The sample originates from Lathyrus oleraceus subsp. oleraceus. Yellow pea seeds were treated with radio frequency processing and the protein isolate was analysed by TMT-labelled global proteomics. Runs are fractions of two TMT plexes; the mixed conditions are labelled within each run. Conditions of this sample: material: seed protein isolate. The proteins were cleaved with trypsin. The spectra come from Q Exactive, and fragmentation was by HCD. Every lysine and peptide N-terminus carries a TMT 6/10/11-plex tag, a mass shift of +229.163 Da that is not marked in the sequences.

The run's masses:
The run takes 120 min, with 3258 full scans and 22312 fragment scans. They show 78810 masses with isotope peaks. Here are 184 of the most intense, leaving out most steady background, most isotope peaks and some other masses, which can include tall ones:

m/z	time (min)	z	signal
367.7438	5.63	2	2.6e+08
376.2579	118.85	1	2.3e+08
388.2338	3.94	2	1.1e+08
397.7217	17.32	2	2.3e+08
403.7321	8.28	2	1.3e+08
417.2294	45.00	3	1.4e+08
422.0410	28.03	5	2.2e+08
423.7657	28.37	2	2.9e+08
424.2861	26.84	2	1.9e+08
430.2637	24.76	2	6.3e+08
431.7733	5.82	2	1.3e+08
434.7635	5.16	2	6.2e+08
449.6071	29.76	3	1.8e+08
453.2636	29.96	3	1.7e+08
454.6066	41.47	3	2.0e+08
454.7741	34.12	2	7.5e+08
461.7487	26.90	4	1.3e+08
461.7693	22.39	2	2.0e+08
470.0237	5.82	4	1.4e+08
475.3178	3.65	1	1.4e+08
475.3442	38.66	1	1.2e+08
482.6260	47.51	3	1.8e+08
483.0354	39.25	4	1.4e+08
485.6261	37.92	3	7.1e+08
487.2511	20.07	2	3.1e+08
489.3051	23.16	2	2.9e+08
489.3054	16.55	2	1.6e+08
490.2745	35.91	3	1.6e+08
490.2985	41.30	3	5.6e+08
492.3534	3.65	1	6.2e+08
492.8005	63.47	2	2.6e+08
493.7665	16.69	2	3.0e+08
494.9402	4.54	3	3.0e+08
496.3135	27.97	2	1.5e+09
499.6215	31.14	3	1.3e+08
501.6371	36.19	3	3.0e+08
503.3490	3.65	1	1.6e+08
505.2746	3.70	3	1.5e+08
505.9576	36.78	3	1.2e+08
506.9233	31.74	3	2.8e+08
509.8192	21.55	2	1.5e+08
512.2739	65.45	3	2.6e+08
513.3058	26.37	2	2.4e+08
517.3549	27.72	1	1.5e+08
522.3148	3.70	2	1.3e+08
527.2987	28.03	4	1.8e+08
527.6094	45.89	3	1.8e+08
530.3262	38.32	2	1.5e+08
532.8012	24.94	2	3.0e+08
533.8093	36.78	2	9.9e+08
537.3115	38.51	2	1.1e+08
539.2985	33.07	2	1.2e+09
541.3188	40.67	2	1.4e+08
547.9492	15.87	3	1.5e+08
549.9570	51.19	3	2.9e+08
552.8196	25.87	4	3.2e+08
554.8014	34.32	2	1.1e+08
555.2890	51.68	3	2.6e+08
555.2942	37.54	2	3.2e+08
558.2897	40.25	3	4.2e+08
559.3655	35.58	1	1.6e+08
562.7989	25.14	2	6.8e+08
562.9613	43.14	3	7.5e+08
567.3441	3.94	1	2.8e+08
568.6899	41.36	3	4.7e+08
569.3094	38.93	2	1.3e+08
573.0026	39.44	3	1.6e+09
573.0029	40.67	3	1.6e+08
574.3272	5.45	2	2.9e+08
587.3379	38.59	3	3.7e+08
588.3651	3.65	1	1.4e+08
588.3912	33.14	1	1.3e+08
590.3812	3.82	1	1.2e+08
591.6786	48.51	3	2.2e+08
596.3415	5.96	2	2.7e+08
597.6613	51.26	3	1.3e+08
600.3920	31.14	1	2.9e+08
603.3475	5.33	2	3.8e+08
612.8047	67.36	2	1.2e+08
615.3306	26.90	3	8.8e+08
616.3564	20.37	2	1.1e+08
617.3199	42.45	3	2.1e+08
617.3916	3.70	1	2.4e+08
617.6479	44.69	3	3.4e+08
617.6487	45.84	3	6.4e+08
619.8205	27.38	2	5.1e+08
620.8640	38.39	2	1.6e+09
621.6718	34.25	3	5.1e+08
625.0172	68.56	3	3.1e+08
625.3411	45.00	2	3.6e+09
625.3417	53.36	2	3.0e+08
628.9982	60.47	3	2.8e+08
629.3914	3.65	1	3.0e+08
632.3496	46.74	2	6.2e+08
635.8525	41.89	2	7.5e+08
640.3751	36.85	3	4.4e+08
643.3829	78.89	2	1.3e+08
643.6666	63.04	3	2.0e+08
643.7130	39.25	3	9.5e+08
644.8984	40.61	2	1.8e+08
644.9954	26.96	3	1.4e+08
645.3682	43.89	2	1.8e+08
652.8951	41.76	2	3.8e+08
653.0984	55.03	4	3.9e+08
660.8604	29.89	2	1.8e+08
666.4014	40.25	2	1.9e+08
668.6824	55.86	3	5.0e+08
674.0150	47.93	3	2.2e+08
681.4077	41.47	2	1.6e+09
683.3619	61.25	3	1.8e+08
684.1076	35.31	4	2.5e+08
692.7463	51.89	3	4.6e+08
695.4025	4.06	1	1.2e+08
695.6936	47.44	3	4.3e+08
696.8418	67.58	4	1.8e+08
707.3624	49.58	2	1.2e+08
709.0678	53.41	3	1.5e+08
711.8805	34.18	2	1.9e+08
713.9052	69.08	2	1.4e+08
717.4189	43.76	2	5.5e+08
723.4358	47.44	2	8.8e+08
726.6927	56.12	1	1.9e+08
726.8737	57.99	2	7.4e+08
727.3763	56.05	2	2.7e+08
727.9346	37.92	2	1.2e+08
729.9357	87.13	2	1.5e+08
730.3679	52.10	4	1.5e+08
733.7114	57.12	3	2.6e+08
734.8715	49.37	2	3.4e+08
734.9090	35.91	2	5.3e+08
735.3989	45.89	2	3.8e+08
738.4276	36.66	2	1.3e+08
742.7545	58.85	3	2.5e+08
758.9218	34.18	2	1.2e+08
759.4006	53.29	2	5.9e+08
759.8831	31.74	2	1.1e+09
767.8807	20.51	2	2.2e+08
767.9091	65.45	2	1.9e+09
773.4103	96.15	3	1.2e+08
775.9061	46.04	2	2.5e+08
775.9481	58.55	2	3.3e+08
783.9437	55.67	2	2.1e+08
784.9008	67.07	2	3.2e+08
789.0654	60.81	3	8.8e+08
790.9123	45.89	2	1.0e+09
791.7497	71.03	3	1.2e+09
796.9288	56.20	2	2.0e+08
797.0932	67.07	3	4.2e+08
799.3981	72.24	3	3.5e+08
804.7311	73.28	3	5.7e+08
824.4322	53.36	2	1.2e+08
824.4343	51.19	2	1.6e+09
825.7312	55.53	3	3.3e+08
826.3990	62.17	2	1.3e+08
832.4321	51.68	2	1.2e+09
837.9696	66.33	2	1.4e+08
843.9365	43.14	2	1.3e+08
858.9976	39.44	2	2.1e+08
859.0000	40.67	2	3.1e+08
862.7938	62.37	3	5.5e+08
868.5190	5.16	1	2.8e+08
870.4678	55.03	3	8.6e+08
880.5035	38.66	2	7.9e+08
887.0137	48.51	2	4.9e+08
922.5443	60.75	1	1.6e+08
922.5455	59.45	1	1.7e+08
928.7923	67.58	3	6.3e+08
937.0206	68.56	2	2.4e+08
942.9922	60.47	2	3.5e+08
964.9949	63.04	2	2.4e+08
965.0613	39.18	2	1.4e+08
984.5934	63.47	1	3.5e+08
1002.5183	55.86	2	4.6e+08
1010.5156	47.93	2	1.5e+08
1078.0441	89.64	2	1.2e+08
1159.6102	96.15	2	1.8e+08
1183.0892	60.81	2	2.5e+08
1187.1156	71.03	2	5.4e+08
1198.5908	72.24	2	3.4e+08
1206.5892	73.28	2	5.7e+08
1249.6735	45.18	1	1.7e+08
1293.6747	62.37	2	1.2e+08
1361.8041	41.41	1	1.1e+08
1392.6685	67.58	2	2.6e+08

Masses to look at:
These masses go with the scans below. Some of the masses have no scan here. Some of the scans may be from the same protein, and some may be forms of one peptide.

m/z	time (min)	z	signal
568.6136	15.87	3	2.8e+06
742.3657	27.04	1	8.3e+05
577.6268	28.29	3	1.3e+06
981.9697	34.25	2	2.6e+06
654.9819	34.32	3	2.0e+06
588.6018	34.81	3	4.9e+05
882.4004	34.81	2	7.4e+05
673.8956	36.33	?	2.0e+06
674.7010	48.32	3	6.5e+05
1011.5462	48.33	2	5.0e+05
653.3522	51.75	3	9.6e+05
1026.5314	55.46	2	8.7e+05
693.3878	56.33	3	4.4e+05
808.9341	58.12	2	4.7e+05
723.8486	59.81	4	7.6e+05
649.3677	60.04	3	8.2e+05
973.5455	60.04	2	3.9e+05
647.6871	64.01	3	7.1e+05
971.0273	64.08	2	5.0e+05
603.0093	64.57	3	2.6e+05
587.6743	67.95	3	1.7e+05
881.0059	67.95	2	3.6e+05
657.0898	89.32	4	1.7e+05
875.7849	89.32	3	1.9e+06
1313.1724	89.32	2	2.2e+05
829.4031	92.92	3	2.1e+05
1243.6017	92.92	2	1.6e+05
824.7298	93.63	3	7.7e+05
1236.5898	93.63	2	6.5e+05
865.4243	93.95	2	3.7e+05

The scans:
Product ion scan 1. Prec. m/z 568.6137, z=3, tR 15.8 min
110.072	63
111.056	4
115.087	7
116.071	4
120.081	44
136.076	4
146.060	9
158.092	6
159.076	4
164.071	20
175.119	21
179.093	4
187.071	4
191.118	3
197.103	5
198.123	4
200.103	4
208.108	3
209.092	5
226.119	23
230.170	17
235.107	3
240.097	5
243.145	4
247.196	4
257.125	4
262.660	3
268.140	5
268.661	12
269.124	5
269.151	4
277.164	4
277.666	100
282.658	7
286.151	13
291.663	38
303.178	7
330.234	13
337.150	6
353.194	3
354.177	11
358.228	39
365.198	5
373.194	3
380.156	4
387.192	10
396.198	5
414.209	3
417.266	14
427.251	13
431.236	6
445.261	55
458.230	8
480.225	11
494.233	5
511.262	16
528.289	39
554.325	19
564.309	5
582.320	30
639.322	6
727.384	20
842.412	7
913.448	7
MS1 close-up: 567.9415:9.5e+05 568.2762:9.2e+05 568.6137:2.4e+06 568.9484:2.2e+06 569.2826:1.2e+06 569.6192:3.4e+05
Fragment annotation: none
Shortlist: not identified

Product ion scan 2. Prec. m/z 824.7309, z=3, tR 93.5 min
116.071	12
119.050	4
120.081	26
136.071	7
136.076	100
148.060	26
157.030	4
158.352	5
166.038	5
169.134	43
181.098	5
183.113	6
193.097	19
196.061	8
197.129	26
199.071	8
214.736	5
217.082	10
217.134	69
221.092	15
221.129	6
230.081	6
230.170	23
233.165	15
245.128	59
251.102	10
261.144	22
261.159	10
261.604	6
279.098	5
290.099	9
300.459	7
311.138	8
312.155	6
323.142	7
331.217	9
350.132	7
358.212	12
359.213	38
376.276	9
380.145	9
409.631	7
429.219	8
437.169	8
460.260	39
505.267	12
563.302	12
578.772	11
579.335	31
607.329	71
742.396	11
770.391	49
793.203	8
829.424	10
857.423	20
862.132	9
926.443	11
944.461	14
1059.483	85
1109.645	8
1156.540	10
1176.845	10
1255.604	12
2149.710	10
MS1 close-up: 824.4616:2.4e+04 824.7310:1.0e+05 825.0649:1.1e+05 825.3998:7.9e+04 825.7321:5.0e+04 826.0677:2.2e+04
Fragment annotation: y_1+ at 148.060, y_2+ at 261.144, y_4+ at 505.267, b_1+ at 359.213, b_2+ at 460.260, b_3+ at 607.329, b_4+ at 770.391, b_5+ at 857.423, b_6+ at 944.461, b_7+ at 1059.483, b_8+ at 1156.540, b_9+ at 1255.604, b_6-H2O+ at 926.443, a_1+ at 331.217, a_3+ at 579.335, a_4+ at 742.396, a_5+ at 829.424, int(PV-CO) at 169.134, int(GY-CO) at 193.097, int(PV) at 197.129, int(TD-H2O) at 199.071, int(TD) at 217.082, int(PF-CO) at 217.134, int(GY) at 221.092, int(FL-CO) at 233.165, int(PF) at 245.128, int(YS) at 251.102, int(FL) at 261.159, int(DY) at 279.098, int(SSD) at 290.099, int(FY) at 311.138, int(DPV) at 312.155, int(PFL) at 358.212, int(YTD) at 380.145, int(GYTD) at 437.169, immonium F at 120.081, immonium Y at 136.076, whole tag at 230.170
Shortlist:
- ETFYSSDPVIGYTDYPFLE	tentative
- ETFYSSDPVLGYTDYPFLE	tentative
The sequence fits with Ile and with Leu.
Source protein: 12-oxophytodienoate reductase 11 (KIW84_025560, A0A9D4YIQ8)

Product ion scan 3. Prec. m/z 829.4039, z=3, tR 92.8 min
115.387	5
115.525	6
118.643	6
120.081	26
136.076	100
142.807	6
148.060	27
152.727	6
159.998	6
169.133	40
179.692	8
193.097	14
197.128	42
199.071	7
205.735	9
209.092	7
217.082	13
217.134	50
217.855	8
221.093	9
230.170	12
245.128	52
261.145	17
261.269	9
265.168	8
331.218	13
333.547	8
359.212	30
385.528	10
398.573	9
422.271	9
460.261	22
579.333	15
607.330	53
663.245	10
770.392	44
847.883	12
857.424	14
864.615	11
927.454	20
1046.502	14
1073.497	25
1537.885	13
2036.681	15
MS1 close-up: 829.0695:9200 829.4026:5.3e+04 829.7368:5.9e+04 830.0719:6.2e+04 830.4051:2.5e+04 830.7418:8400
Fragment annotation: y_1+ at 148.060, y_2+ at 261.145, b_1+ at 359.212, b_2+ at 460.261, b_3+ at 607.330, b_4+ at 770.392, b_5+ at 857.424, b_7+ at 1073.497, a_1+ at 331.218, a_3+ at 579.333, int(PV-CO) at 169.133, int(GY-CO) at 193.097, int(PV) at 197.128, int(SE-H2O) at 199.071, int(SE) at 217.082, int(PF-CO) at 217.134, int(GY) at 221.093, int(PF) at 245.128, immonium F at 120.081, immonium Y at 136.076, whole tag at 230.170
Shortlist:
- ETFYSSEPVIGYTDYPFLE	fairly confident
Source protein: a variant or close relative of 12-oxophytodienoate reductase 11 (KIW84_025560, A0A9D4YIQ8)

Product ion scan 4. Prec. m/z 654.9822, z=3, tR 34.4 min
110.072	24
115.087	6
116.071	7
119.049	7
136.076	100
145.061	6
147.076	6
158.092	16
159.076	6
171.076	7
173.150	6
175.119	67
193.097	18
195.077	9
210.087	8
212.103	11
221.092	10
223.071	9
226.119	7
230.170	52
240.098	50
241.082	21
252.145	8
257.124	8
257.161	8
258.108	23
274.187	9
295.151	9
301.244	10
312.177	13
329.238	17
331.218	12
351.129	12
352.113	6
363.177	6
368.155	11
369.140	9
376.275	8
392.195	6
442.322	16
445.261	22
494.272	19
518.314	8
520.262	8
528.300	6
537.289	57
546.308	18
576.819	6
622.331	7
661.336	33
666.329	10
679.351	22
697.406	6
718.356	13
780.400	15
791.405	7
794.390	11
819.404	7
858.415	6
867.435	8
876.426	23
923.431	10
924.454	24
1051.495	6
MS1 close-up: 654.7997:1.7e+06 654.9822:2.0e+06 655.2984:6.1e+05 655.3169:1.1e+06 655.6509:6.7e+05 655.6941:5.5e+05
Fragment annotation: y_1+ at 175.119, y_2+ at 274.187, y_4+ at 494.272, y_5+ at 622.331, y_6+ at 679.351, y_7+ at 780.400, y_8+ at 867.435, y_9+ at 924.454, b_1+ at 331.218, b_2+ at 445.261, b_3+ at 546.308, b_4+ at 661.336, b_5+ at 718.356, b_6+ at 819.404, b_7+ at 876.426, y_1-NH3+ at 158.092, y_2-NH3+ at 257.161, b_3-H2O+ at 528.300, b_7-H2O+ at 858.415, a_3+ at 518.314, a_6+ at 791.405, int(GS) at 145.061, int(GT) at 159.076, int(GY-CO) at 193.097, int(GY) at 221.092, immonium Y at 136.076, whole tag at 230.170
Shortlist:
- TNTDGTGYGSTGQGYVR	confident
Source protein: Dehydrin DHN3 (DHN3, P28641)

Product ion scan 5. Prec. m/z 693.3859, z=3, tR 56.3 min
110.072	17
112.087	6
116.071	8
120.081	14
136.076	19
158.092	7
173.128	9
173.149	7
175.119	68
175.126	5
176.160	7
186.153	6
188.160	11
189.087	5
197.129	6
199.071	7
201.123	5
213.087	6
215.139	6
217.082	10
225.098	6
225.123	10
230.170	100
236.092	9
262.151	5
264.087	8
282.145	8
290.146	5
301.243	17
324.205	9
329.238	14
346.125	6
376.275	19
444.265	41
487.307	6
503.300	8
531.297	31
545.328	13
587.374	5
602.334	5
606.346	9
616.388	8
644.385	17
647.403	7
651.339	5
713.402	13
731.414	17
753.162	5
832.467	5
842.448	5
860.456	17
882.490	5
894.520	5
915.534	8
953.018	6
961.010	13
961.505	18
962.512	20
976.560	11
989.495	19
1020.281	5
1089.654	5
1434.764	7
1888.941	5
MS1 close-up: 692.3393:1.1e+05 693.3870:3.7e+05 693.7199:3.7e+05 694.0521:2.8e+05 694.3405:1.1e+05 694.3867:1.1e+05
Fragment annotation: y_1+ at 175.119, y_2+ at 290.146, y_3+ at 647.403, y_3++ at 324.205, y_6+ at 976.560, y_7+ at 1089.654, y_7++ at 545.328, y_10+ at 1434.764, b_1+ at 329.238, b_2+ at 444.265, b_3+ at 531.297, b_4+ at 644.385, b_5+ at 731.414, b_6+ at 860.456, b_7+ at 989.495, y_1-NH3+ at 158.092, b_5-H2O+ at 713.402, b_6-H2O+ at 842.448, a_1+ at 301.243, a_3+ at 503.300, a_4+ at 616.388, a_7+ at 961.505, int(SL-CO) at 173.128, int(SE-CO) at 189.087, int(SE-H2O) at 199.071, int(SL) at 201.123, int(SE) at 217.082, int(SEE) at 346.125, int(EK) at 487.307, int(EKD) at 602.334, immonium R-NH3 at 112.087, whole tag at 230.170, a_7+ isotope at 962.512
Shortlist:
- VDSLSEELSIEKDR	confident
Source protein: GrpE protein homolog (KIW84_032845, A0A9D4XVC0)

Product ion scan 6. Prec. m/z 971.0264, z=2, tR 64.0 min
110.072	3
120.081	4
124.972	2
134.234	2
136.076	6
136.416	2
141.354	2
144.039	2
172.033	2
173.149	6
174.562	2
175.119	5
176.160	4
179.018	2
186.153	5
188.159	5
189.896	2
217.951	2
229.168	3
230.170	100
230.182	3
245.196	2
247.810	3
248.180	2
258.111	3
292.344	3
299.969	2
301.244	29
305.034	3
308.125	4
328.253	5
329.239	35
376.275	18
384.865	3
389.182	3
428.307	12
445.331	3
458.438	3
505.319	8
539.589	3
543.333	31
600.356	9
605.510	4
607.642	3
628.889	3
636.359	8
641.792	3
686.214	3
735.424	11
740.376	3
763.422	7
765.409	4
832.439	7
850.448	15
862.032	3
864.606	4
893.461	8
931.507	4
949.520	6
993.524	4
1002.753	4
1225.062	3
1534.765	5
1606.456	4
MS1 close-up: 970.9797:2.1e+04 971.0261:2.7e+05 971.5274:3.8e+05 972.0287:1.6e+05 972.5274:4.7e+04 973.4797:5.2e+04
Fragment annotation: y_1+ at 376.275, y_2+ at 505.319, y_3+ at 636.359, y_4+ at 765.409, y_5+ at 893.461, b_1+ at 329.239, b_2+ at 428.307, b_3+ at 543.333, b_4+ at 600.356, b_5+ at 763.422, b_6+ at 850.448, b_7+ at 949.520, b_6-H2O+ at 832.439, b_7-H2O+ at 931.507, a_1+ at 301.244, a_5+ at 735.424, int(QE) at 258.111, int(GYS) at 308.125, immonium Y at 136.076, whole tag at 230.170
Shortlist:
- VVDGYSVVQEMEK	confident
Source protein: Peptidyl-prolyl cis-trans isomerase (KIW84_030269, A0A9D5ATP2)

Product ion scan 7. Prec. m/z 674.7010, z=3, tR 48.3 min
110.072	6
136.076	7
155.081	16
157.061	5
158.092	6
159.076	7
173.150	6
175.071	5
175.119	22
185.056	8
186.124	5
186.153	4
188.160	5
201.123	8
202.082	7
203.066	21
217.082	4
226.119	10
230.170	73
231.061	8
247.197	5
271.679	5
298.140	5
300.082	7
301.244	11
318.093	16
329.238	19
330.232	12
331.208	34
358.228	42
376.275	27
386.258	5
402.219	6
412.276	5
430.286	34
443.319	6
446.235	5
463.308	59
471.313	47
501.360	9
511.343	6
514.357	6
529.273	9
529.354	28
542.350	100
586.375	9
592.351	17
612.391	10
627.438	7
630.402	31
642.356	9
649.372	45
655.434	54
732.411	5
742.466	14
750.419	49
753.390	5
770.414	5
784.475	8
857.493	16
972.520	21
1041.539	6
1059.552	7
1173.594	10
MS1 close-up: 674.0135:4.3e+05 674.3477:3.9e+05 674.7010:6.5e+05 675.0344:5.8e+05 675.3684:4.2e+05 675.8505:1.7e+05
Fragment annotation: y_1+ at 376.275, y_2+ at 463.308, y_3+ at 592.351, y_4+ at 649.372, y_5+ at 750.419, b_1+ at 358.228, b_2+ at 471.313, b_3+ at 542.350, b_4+ at 655.434, b_5+ at 742.466, b_6+ at 857.493, b_7+ at 972.520, b_8+ at 1059.552, b_9+ at 1173.594, y_5-H2O+ at 732.411, b_8-H2O+ at 1041.539, a_1+ at 330.232, a_2+ at 443.319, a_3+ at 514.357, a_4+ at 627.438, int(TG) at 159.076, int(SD-CO) at 175.071, int(SD-H2O) at 185.056, int(LS) at 201.123, int(SN) at 202.082, int(SD) at 203.066, int(ES) at 217.082, int(DD) at 231.061, int(SDD-H2O) at 300.082, int(SDD) at 318.093, whole tag at 230.170
Shortlist:
- QLALSDDSNVTGESK	fairly confident
Source protein: Acyl carrier protein (KIW84_064000, A0A9D5A7I6)
Apparently also in the isolation window: VTVTPGATDDQIM(ox)DGVR/3 at m/z 674.01, with y_1+ at 175.119, y_3+ at 331.208, b_2+ at 430.286, y_4+ at 446.235, b_3+ at 529.354, b_4+ at 630.402, b_6+ at 784.475

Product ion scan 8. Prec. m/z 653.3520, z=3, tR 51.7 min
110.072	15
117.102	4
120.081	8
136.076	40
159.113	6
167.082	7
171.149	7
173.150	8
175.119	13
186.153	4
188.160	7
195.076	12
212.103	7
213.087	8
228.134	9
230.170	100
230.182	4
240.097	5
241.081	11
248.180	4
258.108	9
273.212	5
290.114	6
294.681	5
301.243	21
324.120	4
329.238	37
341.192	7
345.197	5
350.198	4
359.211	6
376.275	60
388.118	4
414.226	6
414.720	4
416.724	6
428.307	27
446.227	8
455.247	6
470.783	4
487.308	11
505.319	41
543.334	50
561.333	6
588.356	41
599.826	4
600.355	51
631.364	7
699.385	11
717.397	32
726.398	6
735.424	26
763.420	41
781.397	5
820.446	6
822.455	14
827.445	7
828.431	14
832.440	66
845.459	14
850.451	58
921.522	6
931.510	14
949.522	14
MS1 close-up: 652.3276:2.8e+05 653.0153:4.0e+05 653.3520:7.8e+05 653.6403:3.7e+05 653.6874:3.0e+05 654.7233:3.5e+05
Fragment annotation: y_1+ at 376.275, y_2+ at 505.319, y_4+ at 781.397, b_1+ at 329.238, b_2+ at 428.307, b_3+ at 543.334, b_4+ at 600.355, b_5+ at 763.420, b_6+ at 850.451, b_7+ at 949.522, y_2-H2O+ at 487.308, y_3-CH4SO+ at 588.356, y_4-CH4SO+ at 717.397, y_5-CH4SO+ at 845.459, y_5-H2O++ at 446.227, b_6-H2O+ at 832.440, b_7-H2O+ at 931.510, a_1+ at 301.243, a_5+ at 735.424, a_6+ at 822.455, a_7+ at 921.522, int(VQ) at 228.134, int(QE-H2O) at 240.097, int(QE) at 258.108, immonium Y at 136.076, whole tag at 230.170
Shortlist:
- VVDGYSVVQEM(ox)EK selected as M+1	confident
Source protein: Peptidyl-prolyl cis-trans isomerase (KIW84_030269, A0A9D5ATP2)

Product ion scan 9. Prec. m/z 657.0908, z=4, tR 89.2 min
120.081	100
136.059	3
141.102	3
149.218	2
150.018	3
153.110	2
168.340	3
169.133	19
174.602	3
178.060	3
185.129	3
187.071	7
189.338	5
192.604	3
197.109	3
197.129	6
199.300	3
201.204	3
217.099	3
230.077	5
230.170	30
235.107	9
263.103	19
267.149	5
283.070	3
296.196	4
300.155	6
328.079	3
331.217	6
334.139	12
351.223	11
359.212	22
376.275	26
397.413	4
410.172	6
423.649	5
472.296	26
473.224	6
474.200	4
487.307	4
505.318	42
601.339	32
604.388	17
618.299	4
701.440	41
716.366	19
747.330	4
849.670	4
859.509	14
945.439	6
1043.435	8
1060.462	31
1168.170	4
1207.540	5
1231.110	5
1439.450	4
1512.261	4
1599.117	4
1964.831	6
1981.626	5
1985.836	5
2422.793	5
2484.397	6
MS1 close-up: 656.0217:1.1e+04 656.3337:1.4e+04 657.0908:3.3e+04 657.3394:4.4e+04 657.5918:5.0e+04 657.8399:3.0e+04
Fragment annotation: y_1+ at 376.275, y_2+ at 505.318, y_3+ at 604.388, y_4+ at 701.440, y_4++ at 351.223, y_6+ at 859.509, b_1+ at 359.212, b_2+ at 472.296, b_3+ at 601.339, b_4+ at 716.366, b_6+ at 945.439, b_7+ at 1060.462, b_8+ at 1207.540, y_2-H2O+ at 487.307, b_7-NH3+ at 1043.435, a_1+ at 331.217, int(PV-CO) at 169.133, int(AL) at 185.129, int(DA) at 187.071, int(PV) at 197.129, int(DN) at 230.077, int(DF-CO) at 235.107, int(DF) at 263.103, int(DAL) at 300.155, int(FDA) at 334.139, int(DFF) at 410.172, immonium F at 120.081, whole tag at 230.170
Shortlist:
- ELEDNDDFFDALISAPVEK	confident
Source protein: Chalcone-flavonone isomerase family protein (KIW84_052157, A0A9D5AEJ6)

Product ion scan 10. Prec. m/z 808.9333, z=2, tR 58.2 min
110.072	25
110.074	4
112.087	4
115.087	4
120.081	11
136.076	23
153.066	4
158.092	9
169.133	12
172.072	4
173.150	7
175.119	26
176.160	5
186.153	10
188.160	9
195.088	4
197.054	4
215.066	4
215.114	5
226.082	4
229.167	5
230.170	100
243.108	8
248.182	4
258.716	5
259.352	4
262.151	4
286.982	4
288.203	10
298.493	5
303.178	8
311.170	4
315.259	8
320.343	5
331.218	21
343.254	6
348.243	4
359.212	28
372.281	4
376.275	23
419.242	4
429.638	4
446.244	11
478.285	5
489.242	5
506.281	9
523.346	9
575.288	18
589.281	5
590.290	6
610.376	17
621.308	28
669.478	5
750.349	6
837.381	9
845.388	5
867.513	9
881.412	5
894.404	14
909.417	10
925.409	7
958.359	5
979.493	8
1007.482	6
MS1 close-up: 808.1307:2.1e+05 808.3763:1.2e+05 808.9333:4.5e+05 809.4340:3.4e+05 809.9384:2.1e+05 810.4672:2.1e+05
Fragment annotation: y_1+ at 376.275, y_2+ at 523.346, y_3+ at 610.376, y_6+ at 867.513, b_1+ at 359.212, b_2+ at 506.281, b_3+ at 621.308, b_4+ at 750.349, b_5+ at 837.381, b_6+ at 894.404, b_7+ at 1007.482, a_1+ at 331.218, a_2+ at 478.285, a_7+ at 979.493, immonium F at 120.081, whole tag at 230.170
Shortlist:
- EFDESGISFK	confident
Source protein: Vacuolar-sorting receptor 1 (KIW84_065788, A0A9D4WDZ6)

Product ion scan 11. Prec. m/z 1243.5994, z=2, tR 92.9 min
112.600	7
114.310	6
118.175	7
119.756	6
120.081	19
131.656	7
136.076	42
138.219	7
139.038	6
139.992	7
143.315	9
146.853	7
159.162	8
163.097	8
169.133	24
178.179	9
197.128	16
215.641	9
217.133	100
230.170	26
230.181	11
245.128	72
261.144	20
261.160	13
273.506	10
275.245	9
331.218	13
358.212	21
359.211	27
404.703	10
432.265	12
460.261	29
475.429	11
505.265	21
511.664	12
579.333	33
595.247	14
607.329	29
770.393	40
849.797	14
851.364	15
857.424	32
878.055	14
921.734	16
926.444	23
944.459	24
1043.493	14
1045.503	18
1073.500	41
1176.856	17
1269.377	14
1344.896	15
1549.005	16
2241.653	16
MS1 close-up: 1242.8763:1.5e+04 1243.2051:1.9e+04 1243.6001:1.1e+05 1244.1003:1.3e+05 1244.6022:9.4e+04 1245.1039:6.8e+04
The same neutral mass as scan 3, at another charge and at about the same time. Recurring here: scan 3's b_1+, b_2+, b_3+, b_4+, b_5+, b_7+ and y_2+.
Fragment annotation: y_2+ at 261.144, y_4+ at 505.265, b_1+ at 359.211, b_2+ at 460.261, b_3+ at 607.329, b_4+ at 770.393, b_5+ at 857.424, b_6+ at 944.459, b_7+ at 1073.500, b_6-H2O+ at 926.444, a_1+ at 331.218, a_2+ at 432.265, a_3+ at 579.333, a_7+ at 1045.503, int(PFL) at 358.212, immonium F at 120.081, immonium Y at 136.076, whole tag at 230.170
Shortlist:
- ETFYSSEPVIGYTDYPFLE	confident
Source protein: a variant or close relative of 12-oxophytodienoate reductase 11 (KIW84_025560, A0A9D4YIQ8)

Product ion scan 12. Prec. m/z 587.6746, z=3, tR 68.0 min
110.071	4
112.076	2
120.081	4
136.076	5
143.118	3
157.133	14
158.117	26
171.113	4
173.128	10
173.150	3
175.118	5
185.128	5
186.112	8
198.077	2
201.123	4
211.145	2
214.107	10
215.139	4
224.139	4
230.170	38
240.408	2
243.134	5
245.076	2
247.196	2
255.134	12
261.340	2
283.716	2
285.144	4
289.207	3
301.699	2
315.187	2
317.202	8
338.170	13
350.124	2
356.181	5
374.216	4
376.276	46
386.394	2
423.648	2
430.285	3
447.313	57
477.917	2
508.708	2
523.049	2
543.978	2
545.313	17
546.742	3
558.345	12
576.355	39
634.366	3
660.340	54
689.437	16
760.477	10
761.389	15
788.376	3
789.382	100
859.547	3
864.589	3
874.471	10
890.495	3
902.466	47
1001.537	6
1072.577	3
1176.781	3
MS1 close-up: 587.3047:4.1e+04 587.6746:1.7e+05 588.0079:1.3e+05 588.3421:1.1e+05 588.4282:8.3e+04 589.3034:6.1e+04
Fragment annotation: y_1+ at 376.276, y_2+ at 447.313, y_3+ at 576.355, y_4+ at 689.437, y_5+ at 760.477, y_6+ at 859.547, b_1+ at 317.202, b_2+ at 430.285, b_3+ at 545.313, b_4+ at 660.340, b_5+ at 789.382, b_6+ at 902.466, b_7+ at 1001.537, b_8+ at 1072.577, y_3-H2O+ at 558.345, a_1+ at 289.207, a_5+ at 761.389, a_6+ at 874.471, int(VA-CO) at 143.118, int(AL-CO) at 157.133, int(VA) at 171.113, int(AL) at 185.128, int(EI-CO) at 215.139, int(EI) at 243.134, int(DE) at 245.076, whole tag at 230.170
Shortlist:
- SIDDEIVALEAK	confident
Source protein: GrpE protein homolog (KIW84_032845, A0A9D4XVC0)

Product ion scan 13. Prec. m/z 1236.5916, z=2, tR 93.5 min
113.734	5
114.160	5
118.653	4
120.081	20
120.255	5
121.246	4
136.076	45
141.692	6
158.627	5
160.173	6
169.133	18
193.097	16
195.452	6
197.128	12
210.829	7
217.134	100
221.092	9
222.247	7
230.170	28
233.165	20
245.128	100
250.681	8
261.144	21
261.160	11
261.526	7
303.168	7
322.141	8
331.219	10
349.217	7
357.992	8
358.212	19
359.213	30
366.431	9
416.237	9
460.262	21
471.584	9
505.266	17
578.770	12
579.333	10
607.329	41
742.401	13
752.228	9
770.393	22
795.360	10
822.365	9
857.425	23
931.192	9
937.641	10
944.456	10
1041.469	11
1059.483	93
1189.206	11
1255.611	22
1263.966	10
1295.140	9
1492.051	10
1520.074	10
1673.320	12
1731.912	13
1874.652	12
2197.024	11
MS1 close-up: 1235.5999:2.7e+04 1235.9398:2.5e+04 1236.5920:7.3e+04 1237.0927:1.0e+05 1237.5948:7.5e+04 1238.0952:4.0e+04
Fragment annotation: y_2+ at 261.144, y_4+ at 505.266, b_1+ at 359.213, b_2+ at 460.262, b_3+ at 607.329, b_4+ at 770.393, b_5+ at 857.425, b_6+ at 944.456, b_7+ at 1059.483, b_9+ at 1255.611, b_7-H2O+ at 1041.469, a_1+ at 331.219, a_3+ at 579.333, a_4+ at 742.401, int(GYT) at 322.141, int(PFL) at 358.212, immonium F at 120.081, immonium Y at 136.076, whole tag at 230.170
Shortlist:
- ETFYSSDPVIGYTDYPFLE	tentative
- ETFYSSDPVLGYTDYPFLE	tentative
The sequence fits with Ile and with Leu.
Source protein: 12-oxophytodienoate reductase 11 (KIW84_025560, A0A9D4YIQ8)

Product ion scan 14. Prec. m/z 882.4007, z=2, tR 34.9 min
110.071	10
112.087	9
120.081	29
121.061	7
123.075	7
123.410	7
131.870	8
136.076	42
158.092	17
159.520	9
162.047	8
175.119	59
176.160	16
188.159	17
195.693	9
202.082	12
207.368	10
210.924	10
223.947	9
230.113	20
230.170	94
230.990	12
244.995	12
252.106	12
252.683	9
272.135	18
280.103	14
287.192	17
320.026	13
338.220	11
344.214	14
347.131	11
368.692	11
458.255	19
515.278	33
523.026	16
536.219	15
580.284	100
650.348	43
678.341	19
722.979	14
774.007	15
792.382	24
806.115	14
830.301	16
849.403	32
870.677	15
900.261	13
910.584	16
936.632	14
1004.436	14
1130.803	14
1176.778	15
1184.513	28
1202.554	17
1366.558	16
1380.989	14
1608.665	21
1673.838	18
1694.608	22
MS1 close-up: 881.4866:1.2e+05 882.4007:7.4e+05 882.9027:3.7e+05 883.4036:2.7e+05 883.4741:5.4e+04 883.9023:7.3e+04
Fragment annotation: y_1+ at 175.119, y_5+ at 580.284, b_1+ at 287.192, b_2+ at 344.214, b_4+ at 458.255, b_5+ at 515.278, b_6+ at 678.341, b_8+ at 792.382, b_9+ at 849.403, b_12+ at 1184.513, y_1-NH3+ at 158.092, y_2-NH3+ at 272.135, a_6+ at 650.348, immonium R-NH3 at 112.087, immonium F at 120.081, immonium Y at 136.076, whole tag at 230.170
Shortlist:
- GGGGGYGGGYGDGFSNR	confident
Source protein: Glycine-rich RNA-binding protein (KIW84_052975, P93486)

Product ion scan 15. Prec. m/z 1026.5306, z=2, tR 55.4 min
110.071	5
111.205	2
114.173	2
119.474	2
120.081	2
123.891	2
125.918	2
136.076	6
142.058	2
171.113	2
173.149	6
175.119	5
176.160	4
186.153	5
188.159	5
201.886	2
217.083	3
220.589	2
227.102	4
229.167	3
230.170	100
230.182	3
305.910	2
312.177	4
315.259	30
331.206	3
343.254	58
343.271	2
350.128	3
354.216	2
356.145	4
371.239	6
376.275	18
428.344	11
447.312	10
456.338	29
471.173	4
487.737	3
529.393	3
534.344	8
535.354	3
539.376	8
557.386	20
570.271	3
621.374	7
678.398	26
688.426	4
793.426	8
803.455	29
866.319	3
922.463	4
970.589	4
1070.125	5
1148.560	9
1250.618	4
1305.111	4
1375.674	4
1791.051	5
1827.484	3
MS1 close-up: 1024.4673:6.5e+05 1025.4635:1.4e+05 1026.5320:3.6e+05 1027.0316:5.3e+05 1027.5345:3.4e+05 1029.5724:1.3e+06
Fragment annotation: y_1+ at 376.275, y_2+ at 447.312, y_3+ at 534.344, y_4+ at 621.374, y_5+ at 678.398, y_6+ at 793.426, y_7+ at 922.463, y_9+ at 1148.560, b_1+ at 343.254, b_2+ at 456.338, b_3+ at 557.386, b_4+ at 688.426, b_5+ at 803.455, b_3-H2O+ at 539.376, a_1+ at 315.259, a_2+ at 428.344, a_3+ at 529.393, int(DT) at 217.083, int(PE) at 227.102, int(PEE) at 356.145, int(PEED) at 471.173, whole tag at 230.170
Shortlist:
- LITMDTPEEDGSSAK	confident
Source protein: Vacuolar-sorting receptor 1 (KIW84_065788, A0A9D4WDZ6)

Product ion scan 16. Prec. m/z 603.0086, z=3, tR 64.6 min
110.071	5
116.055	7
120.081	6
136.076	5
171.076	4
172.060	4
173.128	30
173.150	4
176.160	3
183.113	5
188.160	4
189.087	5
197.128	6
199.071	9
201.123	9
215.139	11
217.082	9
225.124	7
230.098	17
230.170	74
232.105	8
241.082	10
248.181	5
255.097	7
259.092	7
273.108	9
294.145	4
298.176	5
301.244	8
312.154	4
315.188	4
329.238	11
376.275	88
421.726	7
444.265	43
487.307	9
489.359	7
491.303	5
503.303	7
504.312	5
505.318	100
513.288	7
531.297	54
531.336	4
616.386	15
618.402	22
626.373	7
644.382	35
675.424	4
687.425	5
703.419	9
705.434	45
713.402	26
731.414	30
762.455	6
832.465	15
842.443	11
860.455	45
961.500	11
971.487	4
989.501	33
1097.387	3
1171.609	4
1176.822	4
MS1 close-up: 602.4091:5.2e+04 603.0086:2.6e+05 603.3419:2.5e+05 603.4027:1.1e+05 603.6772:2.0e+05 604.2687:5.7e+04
Relative to scan 5, the neutral mass is about 271.13 Da lighter. Shared peaks include that scan's b_1+, b_2+, b_3+, b_4+, b_5+, b_6+ and b_7+. Shifted by that mass: scan 5's y_3+ to 376.275 (y_1+ here), y_6+ to 705.434 (y_4+ here).
Fragment annotation: y_1+ at 376.275, y_2+ at 505.318, y_3+ at 618.402, y_4+ at 705.434, b_1+ at 329.238, b_2+ at 444.265, b_3+ at 531.297, b_4+ at 644.382, b_5+ at 731.414, b_6+ at 860.455, b_7+ at 989.501, y_2-H2O+ at 487.307, y_4-H2O+ at 687.425, b_3-H2O+ at 513.288, b_4-H2O+ at 626.373, b_5-H2O+ at 713.402, b_6-H2O+ at 842.443, b_7-H2O+ at 971.487, b_9-H2O+ at 1171.609, a_1+ at 301.244, a_3+ at 503.303, a_4+ at 616.386, a_5+ at 703.419, a_6+ at 832.465, a_7+ at 961.500, int(SL-CO) at 173.128, int(SL-H2O) at 183.113, int(SE-CO) at 189.087, int(SE-H2O) at 199.071, int(SL) at 201.123, int(SE) at 217.082, int(EE-H2O) at 241.082, int(EE) at 259.092, whole tag at 230.170
Shortlist:
- VDSLSEELSIEK	confident
Source protein: GrpE protein homolog (KIW84_032845, A0A9D4XVC0)

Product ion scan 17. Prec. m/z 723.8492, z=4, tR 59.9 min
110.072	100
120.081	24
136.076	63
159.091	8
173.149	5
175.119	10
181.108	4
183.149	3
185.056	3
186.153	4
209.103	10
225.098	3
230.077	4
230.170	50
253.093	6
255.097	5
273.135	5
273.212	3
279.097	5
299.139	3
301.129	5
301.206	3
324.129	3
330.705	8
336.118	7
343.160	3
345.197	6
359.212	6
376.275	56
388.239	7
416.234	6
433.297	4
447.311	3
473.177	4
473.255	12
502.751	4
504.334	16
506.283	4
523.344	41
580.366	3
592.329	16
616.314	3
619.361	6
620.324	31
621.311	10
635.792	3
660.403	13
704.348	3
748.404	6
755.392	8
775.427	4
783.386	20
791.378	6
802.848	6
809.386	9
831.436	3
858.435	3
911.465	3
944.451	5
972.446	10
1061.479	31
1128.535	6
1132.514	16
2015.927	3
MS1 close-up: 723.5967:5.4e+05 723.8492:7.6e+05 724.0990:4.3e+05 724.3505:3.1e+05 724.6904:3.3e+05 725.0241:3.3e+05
Fragment annotation: y_1+ at 376.275, y_2+ at 523.344, y_3+ at 660.403, y_3++ at 330.705, y_4+ at 775.427, y_6++ at 502.751, b_2+ at 416.234, b_3+ at 473.255, b_4+ at 620.324, b_5+ at 783.386, b_7+ at 1061.479, b_8+ at 1132.514, b_12++ at 802.848, a_2+ at 388.239, a_4+ at 592.329, a_5+ at 755.392, int(AH-CO) at 181.108, int(AH) at 209.103, int(DH-CO) at 225.098, int(ND) at 230.077, int(DH) at 253.093, int(HY-CO) at 273.135, int(YD) at 279.097, int(HY) at 301.129, int(DAH) at 324.129, int(YGD) at 336.118, int(LND) at 343.160, int(HYGD) at 473.177, immonium H at 110.072, immonium F at 120.081, immonium Y at 136.076, whole tag at 230.170
Shortlist:
- GEGFYYDAHYGDLGLNDDHFK selected as M+1	confident
Source protein: threonine--tRNA ligase (KIW84_023212, A0A9D5B665)

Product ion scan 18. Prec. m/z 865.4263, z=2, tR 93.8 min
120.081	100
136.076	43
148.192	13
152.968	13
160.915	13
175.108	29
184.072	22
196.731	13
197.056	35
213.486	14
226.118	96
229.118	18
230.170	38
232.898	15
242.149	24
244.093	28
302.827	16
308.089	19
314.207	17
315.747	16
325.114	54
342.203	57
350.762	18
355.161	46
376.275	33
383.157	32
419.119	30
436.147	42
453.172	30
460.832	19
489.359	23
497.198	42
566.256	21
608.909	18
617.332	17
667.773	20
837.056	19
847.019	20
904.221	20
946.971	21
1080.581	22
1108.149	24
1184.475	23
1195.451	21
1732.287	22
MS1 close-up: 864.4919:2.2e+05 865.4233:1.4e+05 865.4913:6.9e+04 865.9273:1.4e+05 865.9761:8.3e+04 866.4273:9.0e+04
Fragment annotation: none
Shortlist: unidentified

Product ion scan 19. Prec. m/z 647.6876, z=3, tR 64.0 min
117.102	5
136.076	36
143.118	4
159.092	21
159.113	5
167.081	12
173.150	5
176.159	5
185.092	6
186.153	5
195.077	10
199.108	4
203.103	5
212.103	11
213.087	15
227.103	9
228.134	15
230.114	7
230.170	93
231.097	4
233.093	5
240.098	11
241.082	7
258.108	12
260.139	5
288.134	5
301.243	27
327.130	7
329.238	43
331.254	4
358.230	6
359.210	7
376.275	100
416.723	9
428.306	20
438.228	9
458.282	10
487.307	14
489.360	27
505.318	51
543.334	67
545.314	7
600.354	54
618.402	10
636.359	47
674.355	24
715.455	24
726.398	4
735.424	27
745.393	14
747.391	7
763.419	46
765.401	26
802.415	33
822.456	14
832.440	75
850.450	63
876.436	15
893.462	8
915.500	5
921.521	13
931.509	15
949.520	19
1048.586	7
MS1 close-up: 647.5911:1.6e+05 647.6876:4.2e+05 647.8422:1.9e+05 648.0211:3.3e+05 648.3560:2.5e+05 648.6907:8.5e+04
Same neutral mass as scan 6, in a different charge state and at about the same time. The peaks in common include that scan's b_5+, b_6+, b_7+, y_1+, y_2+, y_3+, y_4+ and y_5+.
Fragment annotation: y_1+ at 376.275, y_2+ at 505.318, y_3+ at 636.359, y_4+ at 765.401, y_5+ at 893.462, b_1+ at 329.238, b_2+ at 428.306, b_3+ at 543.334, b_4+ at 600.354, b_5+ at 763.419, b_6+ at 850.450, b_7+ at 949.520, b_8+ at 1048.586, y_2-H2O+ at 487.307, y_4-H2O+ at 747.391, y_5-NH3+ at 876.436, y_5-H2O++ at 438.228, b_6-H2O+ at 832.440, b_7-H2O+ at 931.509, a_1+ at 301.243, a_5+ at 735.424, a_6+ at 822.456, a_7+ at 921.521, int(VQ) at 228.134, int(QE-CO) at 230.114, int(QE-H2O) at 240.098, int(QE) at 258.108, immonium Y at 136.076, whole tag at 230.170
Shortlist:
- VVDGYSVVQEMEK	confident
Source protein: Peptidyl-prolyl cis-trans isomerase (KIW84_030269, A0A9D5ATP2)

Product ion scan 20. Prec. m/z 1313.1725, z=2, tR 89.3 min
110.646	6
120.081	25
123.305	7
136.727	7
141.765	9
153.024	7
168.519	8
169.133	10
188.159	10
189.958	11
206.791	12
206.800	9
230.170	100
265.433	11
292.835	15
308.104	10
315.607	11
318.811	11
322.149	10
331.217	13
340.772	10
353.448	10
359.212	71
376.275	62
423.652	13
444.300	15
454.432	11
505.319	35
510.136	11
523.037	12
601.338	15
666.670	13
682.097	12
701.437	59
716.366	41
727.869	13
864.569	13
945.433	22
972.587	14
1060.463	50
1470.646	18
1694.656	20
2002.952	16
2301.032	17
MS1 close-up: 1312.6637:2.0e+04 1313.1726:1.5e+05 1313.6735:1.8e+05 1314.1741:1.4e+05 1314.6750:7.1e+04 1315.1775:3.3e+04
Same neutral mass as scan 9, at another charge and at about the same time. Shared peaks include that scan's b_1+, b_3+, b_4+, b_6+, b_7+, y_1+, y_2+ and y_4+.
Fragment annotation: y_1+ at 376.275, y_2+ at 505.319, y_4+ at 701.437, y_7+ at 972.587, b_1+ at 359.212, b_3+ at 601.338, b_4+ at 716.366, b_6+ at 945.433, b_7+ at 1060.463, a_1+ at 331.217, a_2+ at 444.300, immonium F at 120.081, whole tag at 230.170
Shortlist:
- ELEDNDDFFDALISAPVEK	confident
Source protein: Chalcone-flavonone isomerase family protein (KIW84_052157, A0A9D5AEJ6)

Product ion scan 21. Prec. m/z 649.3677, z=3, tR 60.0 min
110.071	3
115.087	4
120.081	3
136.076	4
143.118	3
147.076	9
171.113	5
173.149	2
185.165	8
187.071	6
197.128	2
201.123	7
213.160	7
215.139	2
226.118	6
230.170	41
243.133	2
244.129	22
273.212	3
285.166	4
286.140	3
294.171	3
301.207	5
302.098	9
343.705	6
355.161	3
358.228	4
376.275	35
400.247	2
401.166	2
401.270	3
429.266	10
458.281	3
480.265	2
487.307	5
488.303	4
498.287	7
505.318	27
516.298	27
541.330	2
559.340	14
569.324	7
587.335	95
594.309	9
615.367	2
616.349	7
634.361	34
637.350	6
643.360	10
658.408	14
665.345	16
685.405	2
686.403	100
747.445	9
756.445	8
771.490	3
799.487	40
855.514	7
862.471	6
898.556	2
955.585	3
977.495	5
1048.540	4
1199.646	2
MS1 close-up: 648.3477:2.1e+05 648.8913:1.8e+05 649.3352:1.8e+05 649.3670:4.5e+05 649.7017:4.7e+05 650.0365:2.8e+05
Fragment annotation: y_1+ at 376.275, y_2+ at 505.318, y_3+ at 634.361, y_4+ at 747.445, y_5+ at 862.471, y_6+ at 977.495, y_7+ at 1048.540, b_1+ at 301.207, b_2+ at 358.228, b_3+ at 429.266, b_4+ at 516.298, b_5+ at 587.335, b_6+ at 686.403, b_7+ at 799.487, b_8+ at 898.556, b_11+ at 1199.646, y_2-H2O+ at 487.307, y_3-H2O+ at 616.349, b_4-H2O+ at 498.287, b_5-H2O+ at 569.324, a_1+ at 273.212, a_3+ at 401.270, a_4+ at 488.303, a_5+ at 559.340, a_6+ at 658.408, a_7+ at 771.490, precursor-H2O+++ at 643.360, int(AV-CO) at 143.118, int(AV) at 171.113, int(VL-CO) at 185.165, int(AD) at 187.071, int(VL) at 213.160, int(IE-CO) at 215.139, int(IE) at 243.133, int(VAD) at 286.140, int(ADD) at 302.098, int(VADD) at 401.166, whole tag at 230.170
Shortlist:
- AGASAVLVADDIEEK	confident
Source protein: Vacuolar-sorting receptor 1 (KIW84_065788, A0A9D4WDZ6)

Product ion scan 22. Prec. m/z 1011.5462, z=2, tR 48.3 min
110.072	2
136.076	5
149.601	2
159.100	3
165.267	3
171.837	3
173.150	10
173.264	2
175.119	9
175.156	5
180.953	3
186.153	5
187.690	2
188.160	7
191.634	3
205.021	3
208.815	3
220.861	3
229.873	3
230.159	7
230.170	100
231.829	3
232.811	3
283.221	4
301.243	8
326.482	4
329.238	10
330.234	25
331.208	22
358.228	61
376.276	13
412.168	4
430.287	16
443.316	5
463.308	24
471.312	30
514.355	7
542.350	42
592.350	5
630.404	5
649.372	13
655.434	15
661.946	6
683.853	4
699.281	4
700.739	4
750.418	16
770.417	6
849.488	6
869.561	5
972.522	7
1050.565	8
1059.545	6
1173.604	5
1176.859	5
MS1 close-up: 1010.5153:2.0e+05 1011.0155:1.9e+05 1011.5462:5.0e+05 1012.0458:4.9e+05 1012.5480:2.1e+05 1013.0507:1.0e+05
Same neutral mass as scan 7, at another charge and at about the same time. Shared peaks include that scan's b_7+, b_8+, b_9+, y_1+, y_2+, y_3+, y_4+ and y_5+.
Fragment annotation: y_1+ at 376.276, y_2+ at 463.308, y_3+ at 592.350, y_4+ at 649.372, y_5+ at 750.418, y_6+ at 849.488, y_8+ at 1050.565, b_1+ at 358.228, b_2+ at 471.312, b_3+ at 542.350, b_4+ at 655.434, b_7+ at 972.522, b_8+ at 1059.545, b_9+ at 1173.604, a_1+ at 330.234, a_2+ at 443.316, a_3+ at 514.355, whole tag at 230.170
Shortlist:
- QLALSDDSNVTGESK	confident
Source protein: Acyl carrier protein (KIW84_064000, A0A9D5A7I6)

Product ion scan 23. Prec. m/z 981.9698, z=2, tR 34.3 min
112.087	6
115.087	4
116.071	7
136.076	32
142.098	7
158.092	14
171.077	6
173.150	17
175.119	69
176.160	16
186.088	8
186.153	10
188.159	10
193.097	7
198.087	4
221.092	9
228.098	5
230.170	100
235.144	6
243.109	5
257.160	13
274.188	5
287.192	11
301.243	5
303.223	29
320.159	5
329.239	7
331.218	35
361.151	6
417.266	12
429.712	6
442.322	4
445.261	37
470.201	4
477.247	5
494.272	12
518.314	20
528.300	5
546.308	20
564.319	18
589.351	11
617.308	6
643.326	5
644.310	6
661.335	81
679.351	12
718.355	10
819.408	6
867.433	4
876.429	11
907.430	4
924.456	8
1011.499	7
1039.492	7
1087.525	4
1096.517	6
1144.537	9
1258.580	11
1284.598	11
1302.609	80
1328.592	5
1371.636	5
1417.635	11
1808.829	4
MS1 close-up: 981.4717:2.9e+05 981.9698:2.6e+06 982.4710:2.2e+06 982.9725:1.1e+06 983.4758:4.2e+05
Same neutral mass as scan 4, at another charge and at about the same time. Recurring here: scan 4's b_6+, b_7+, y_1+, y_2+, y_4+, y_6+, y_8+ and y_9+.
Fragment annotation: y_1+ at 175.119, y_2+ at 274.188, y_4+ at 494.272, y_6+ at 679.351, y_8+ at 867.433, y_9+ at 924.456, y_10+ at 1087.525, y_11+ at 1144.537, y_13+ at 1302.609, y_14+ at 1417.635, b_1+ at 331.218, b_2+ at 445.261, b_3+ at 546.308, b_4+ at 661.335, b_5+ at 718.355, b_6+ at 819.408, b_7+ at 876.429, b_8+ at 1039.492, b_9+ at 1096.517, b_11+ at 1284.598, y_1-NH3+ at 158.092, y_2-NH3+ at 257.160, y_4-NH3+ at 477.247, y_9-NH3+ at 907.430, b_3-H2O+ at 528.300, b_4-H2O+ at 643.326, b_4-NH3+ at 644.310, a_1+ at 303.223, a_2+ at 417.266, a_3+ at 518.314, a_8+ at 1011.499, int(GQ) at 186.088, int(GY-CO) at 193.097, int(GY) at 221.092, int(GQG) at 243.109, int(GYV) at 320.159, immonium R-NH3 at 112.087, immonium Y at 136.076, whole tag at 230.170
Shortlist:
- TNTDGTGYGSTGQGYVR	confident
Source protein: Dehydrin DHN3 (DHN3, P28641)

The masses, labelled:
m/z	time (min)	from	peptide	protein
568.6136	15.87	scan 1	unlabelled	-
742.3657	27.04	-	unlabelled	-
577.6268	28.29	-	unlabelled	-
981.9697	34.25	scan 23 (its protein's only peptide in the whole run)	TNTDGTGYGSTGQGYVR	DHN3 (rests on one peptide)
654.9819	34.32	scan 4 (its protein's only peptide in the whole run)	TNTDGTGYGSTGQGYVR	DHN3 (rests on one peptide)
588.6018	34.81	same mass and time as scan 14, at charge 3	GGGGGYGGGYGDGFSNR	Glycine-rich RNA-binding protein (P93486)
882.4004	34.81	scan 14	GGGGGYGGGYGDGFSNR	Glycine-rich RNA-binding protein (P93486)
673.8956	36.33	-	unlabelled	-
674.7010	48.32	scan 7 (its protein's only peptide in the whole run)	QLALSDDSNVTGESK	Acyl carrier protein (A0A9D5A7I6) (rests on one peptide)
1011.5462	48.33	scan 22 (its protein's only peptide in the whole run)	QLALSDDSNVTGESK	Acyl carrier protein (A0A9D5A7I6) (rests on one peptide)
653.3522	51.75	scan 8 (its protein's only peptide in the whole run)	VVDGYSVVQEM(ox)EK selected as M+1	Peptidyl-prolyl cis-trans isomerase (A0A9D5ATP2) (rests on one peptide)
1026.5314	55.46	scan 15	LITMDTPEEDGSSAK	Vacuolar-sorting receptor 1 (A0A9D4WDZ6)
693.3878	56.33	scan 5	VDSLSEELSIEKDR	GrpE protein homolog (A0A9D4XVC0)
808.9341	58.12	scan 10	EFDESGISFK	Vacuolar-sorting receptor 1 (A0A9D4WDZ6)
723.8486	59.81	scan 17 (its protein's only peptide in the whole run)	GEGFYYDAHYGDLGLNDDHFK selected as M+1	threonine--tRNA ligase (A0A9D5B665) (rests on one peptide)
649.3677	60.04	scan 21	AGASAVLVADDIEEK	Vacuolar-sorting receptor 1 (A0A9D4WDZ6)
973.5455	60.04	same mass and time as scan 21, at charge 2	AGASAVLVADDIEEK	Vacuolar-sorting receptor 1 (A0A9D4WDZ6)
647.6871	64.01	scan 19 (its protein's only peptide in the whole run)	VVDGYSVVQEMEK	Peptidyl-prolyl cis-trans isomerase (A0A9D5ATP2) (rests on one peptide)
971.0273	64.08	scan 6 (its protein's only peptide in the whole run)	VVDGYSVVQEMEK	Peptidyl-prolyl cis-trans isomerase (A0A9D5ATP2) (rests on one peptide)
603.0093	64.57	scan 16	VDSLSEELSIEK	GrpE protein homolog (A0A9D4XVC0)
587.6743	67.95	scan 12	SIDDEIVALEAK	GrpE protein homolog (A0A9D4XVC0)
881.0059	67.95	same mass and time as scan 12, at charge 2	SIDDEIVALEAK	GrpE protein homolog (A0A9D4XVC0)
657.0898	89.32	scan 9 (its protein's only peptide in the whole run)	ELEDNDDFFDALISAPVEK	Chalcone-flavonone isomerase family protein (A0A9D5AEJ6) (rests on one peptide)
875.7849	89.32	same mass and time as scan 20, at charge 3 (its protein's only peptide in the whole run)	ELEDNDDFFDALISAPVEK	Chalcone-flavonone isomerase family protein (A0A9D5AEJ6) (rests on one peptide)
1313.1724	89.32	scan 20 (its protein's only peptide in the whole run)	ELEDNDDFFDALISAPVEK	Chalcone-flavonone isomerase family protein (A0A9D5AEJ6) (rests on one peptide)
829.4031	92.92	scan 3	ETFYSSEPVIGYTDYPFLE	a variant or close relative of 12-oxophytodienoate reductase 11 (A0A9D4YIQ8)
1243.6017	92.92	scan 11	ETFYSSEPVIGYTDYPFLE	a variant or close relative of 12-oxophytodienoate reductase 11 (A0A9D4YIQ8)
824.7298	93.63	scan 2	ETFYSSDPVIGYTDYPFLE (I or L uncertain)	12-oxophytodienoate reductase 11 (A0A9D4YIQ8)
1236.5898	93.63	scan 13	ETFYSSDPVIGYTDYPFLE (I or L uncertain)	12-oxophytodienoate reductase 11 (A0A9D4YIQ8)
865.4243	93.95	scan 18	unlabelled	-

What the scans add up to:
- Scans 2, 3, 11 and 13: 2 peptides of 12-oxophytodienoate reductase 11 (KIW84_025560, A0A9D4YIQ8) or of its close relatives.
- Scans 5, 12 and 16: 3 peptides of GrpE protein homolog (KIW84_032845, A0A9D4XVC0). These scans cover residues 137-162 of its 329 residues.
- Scans 10, 15 and 21: 3 peptides of Vacuolar-sorting receptor 1 (KIW84_065788, A0A9D4WDZ6). These scans cover residues 78-87 and 116-145 of its 630 residues.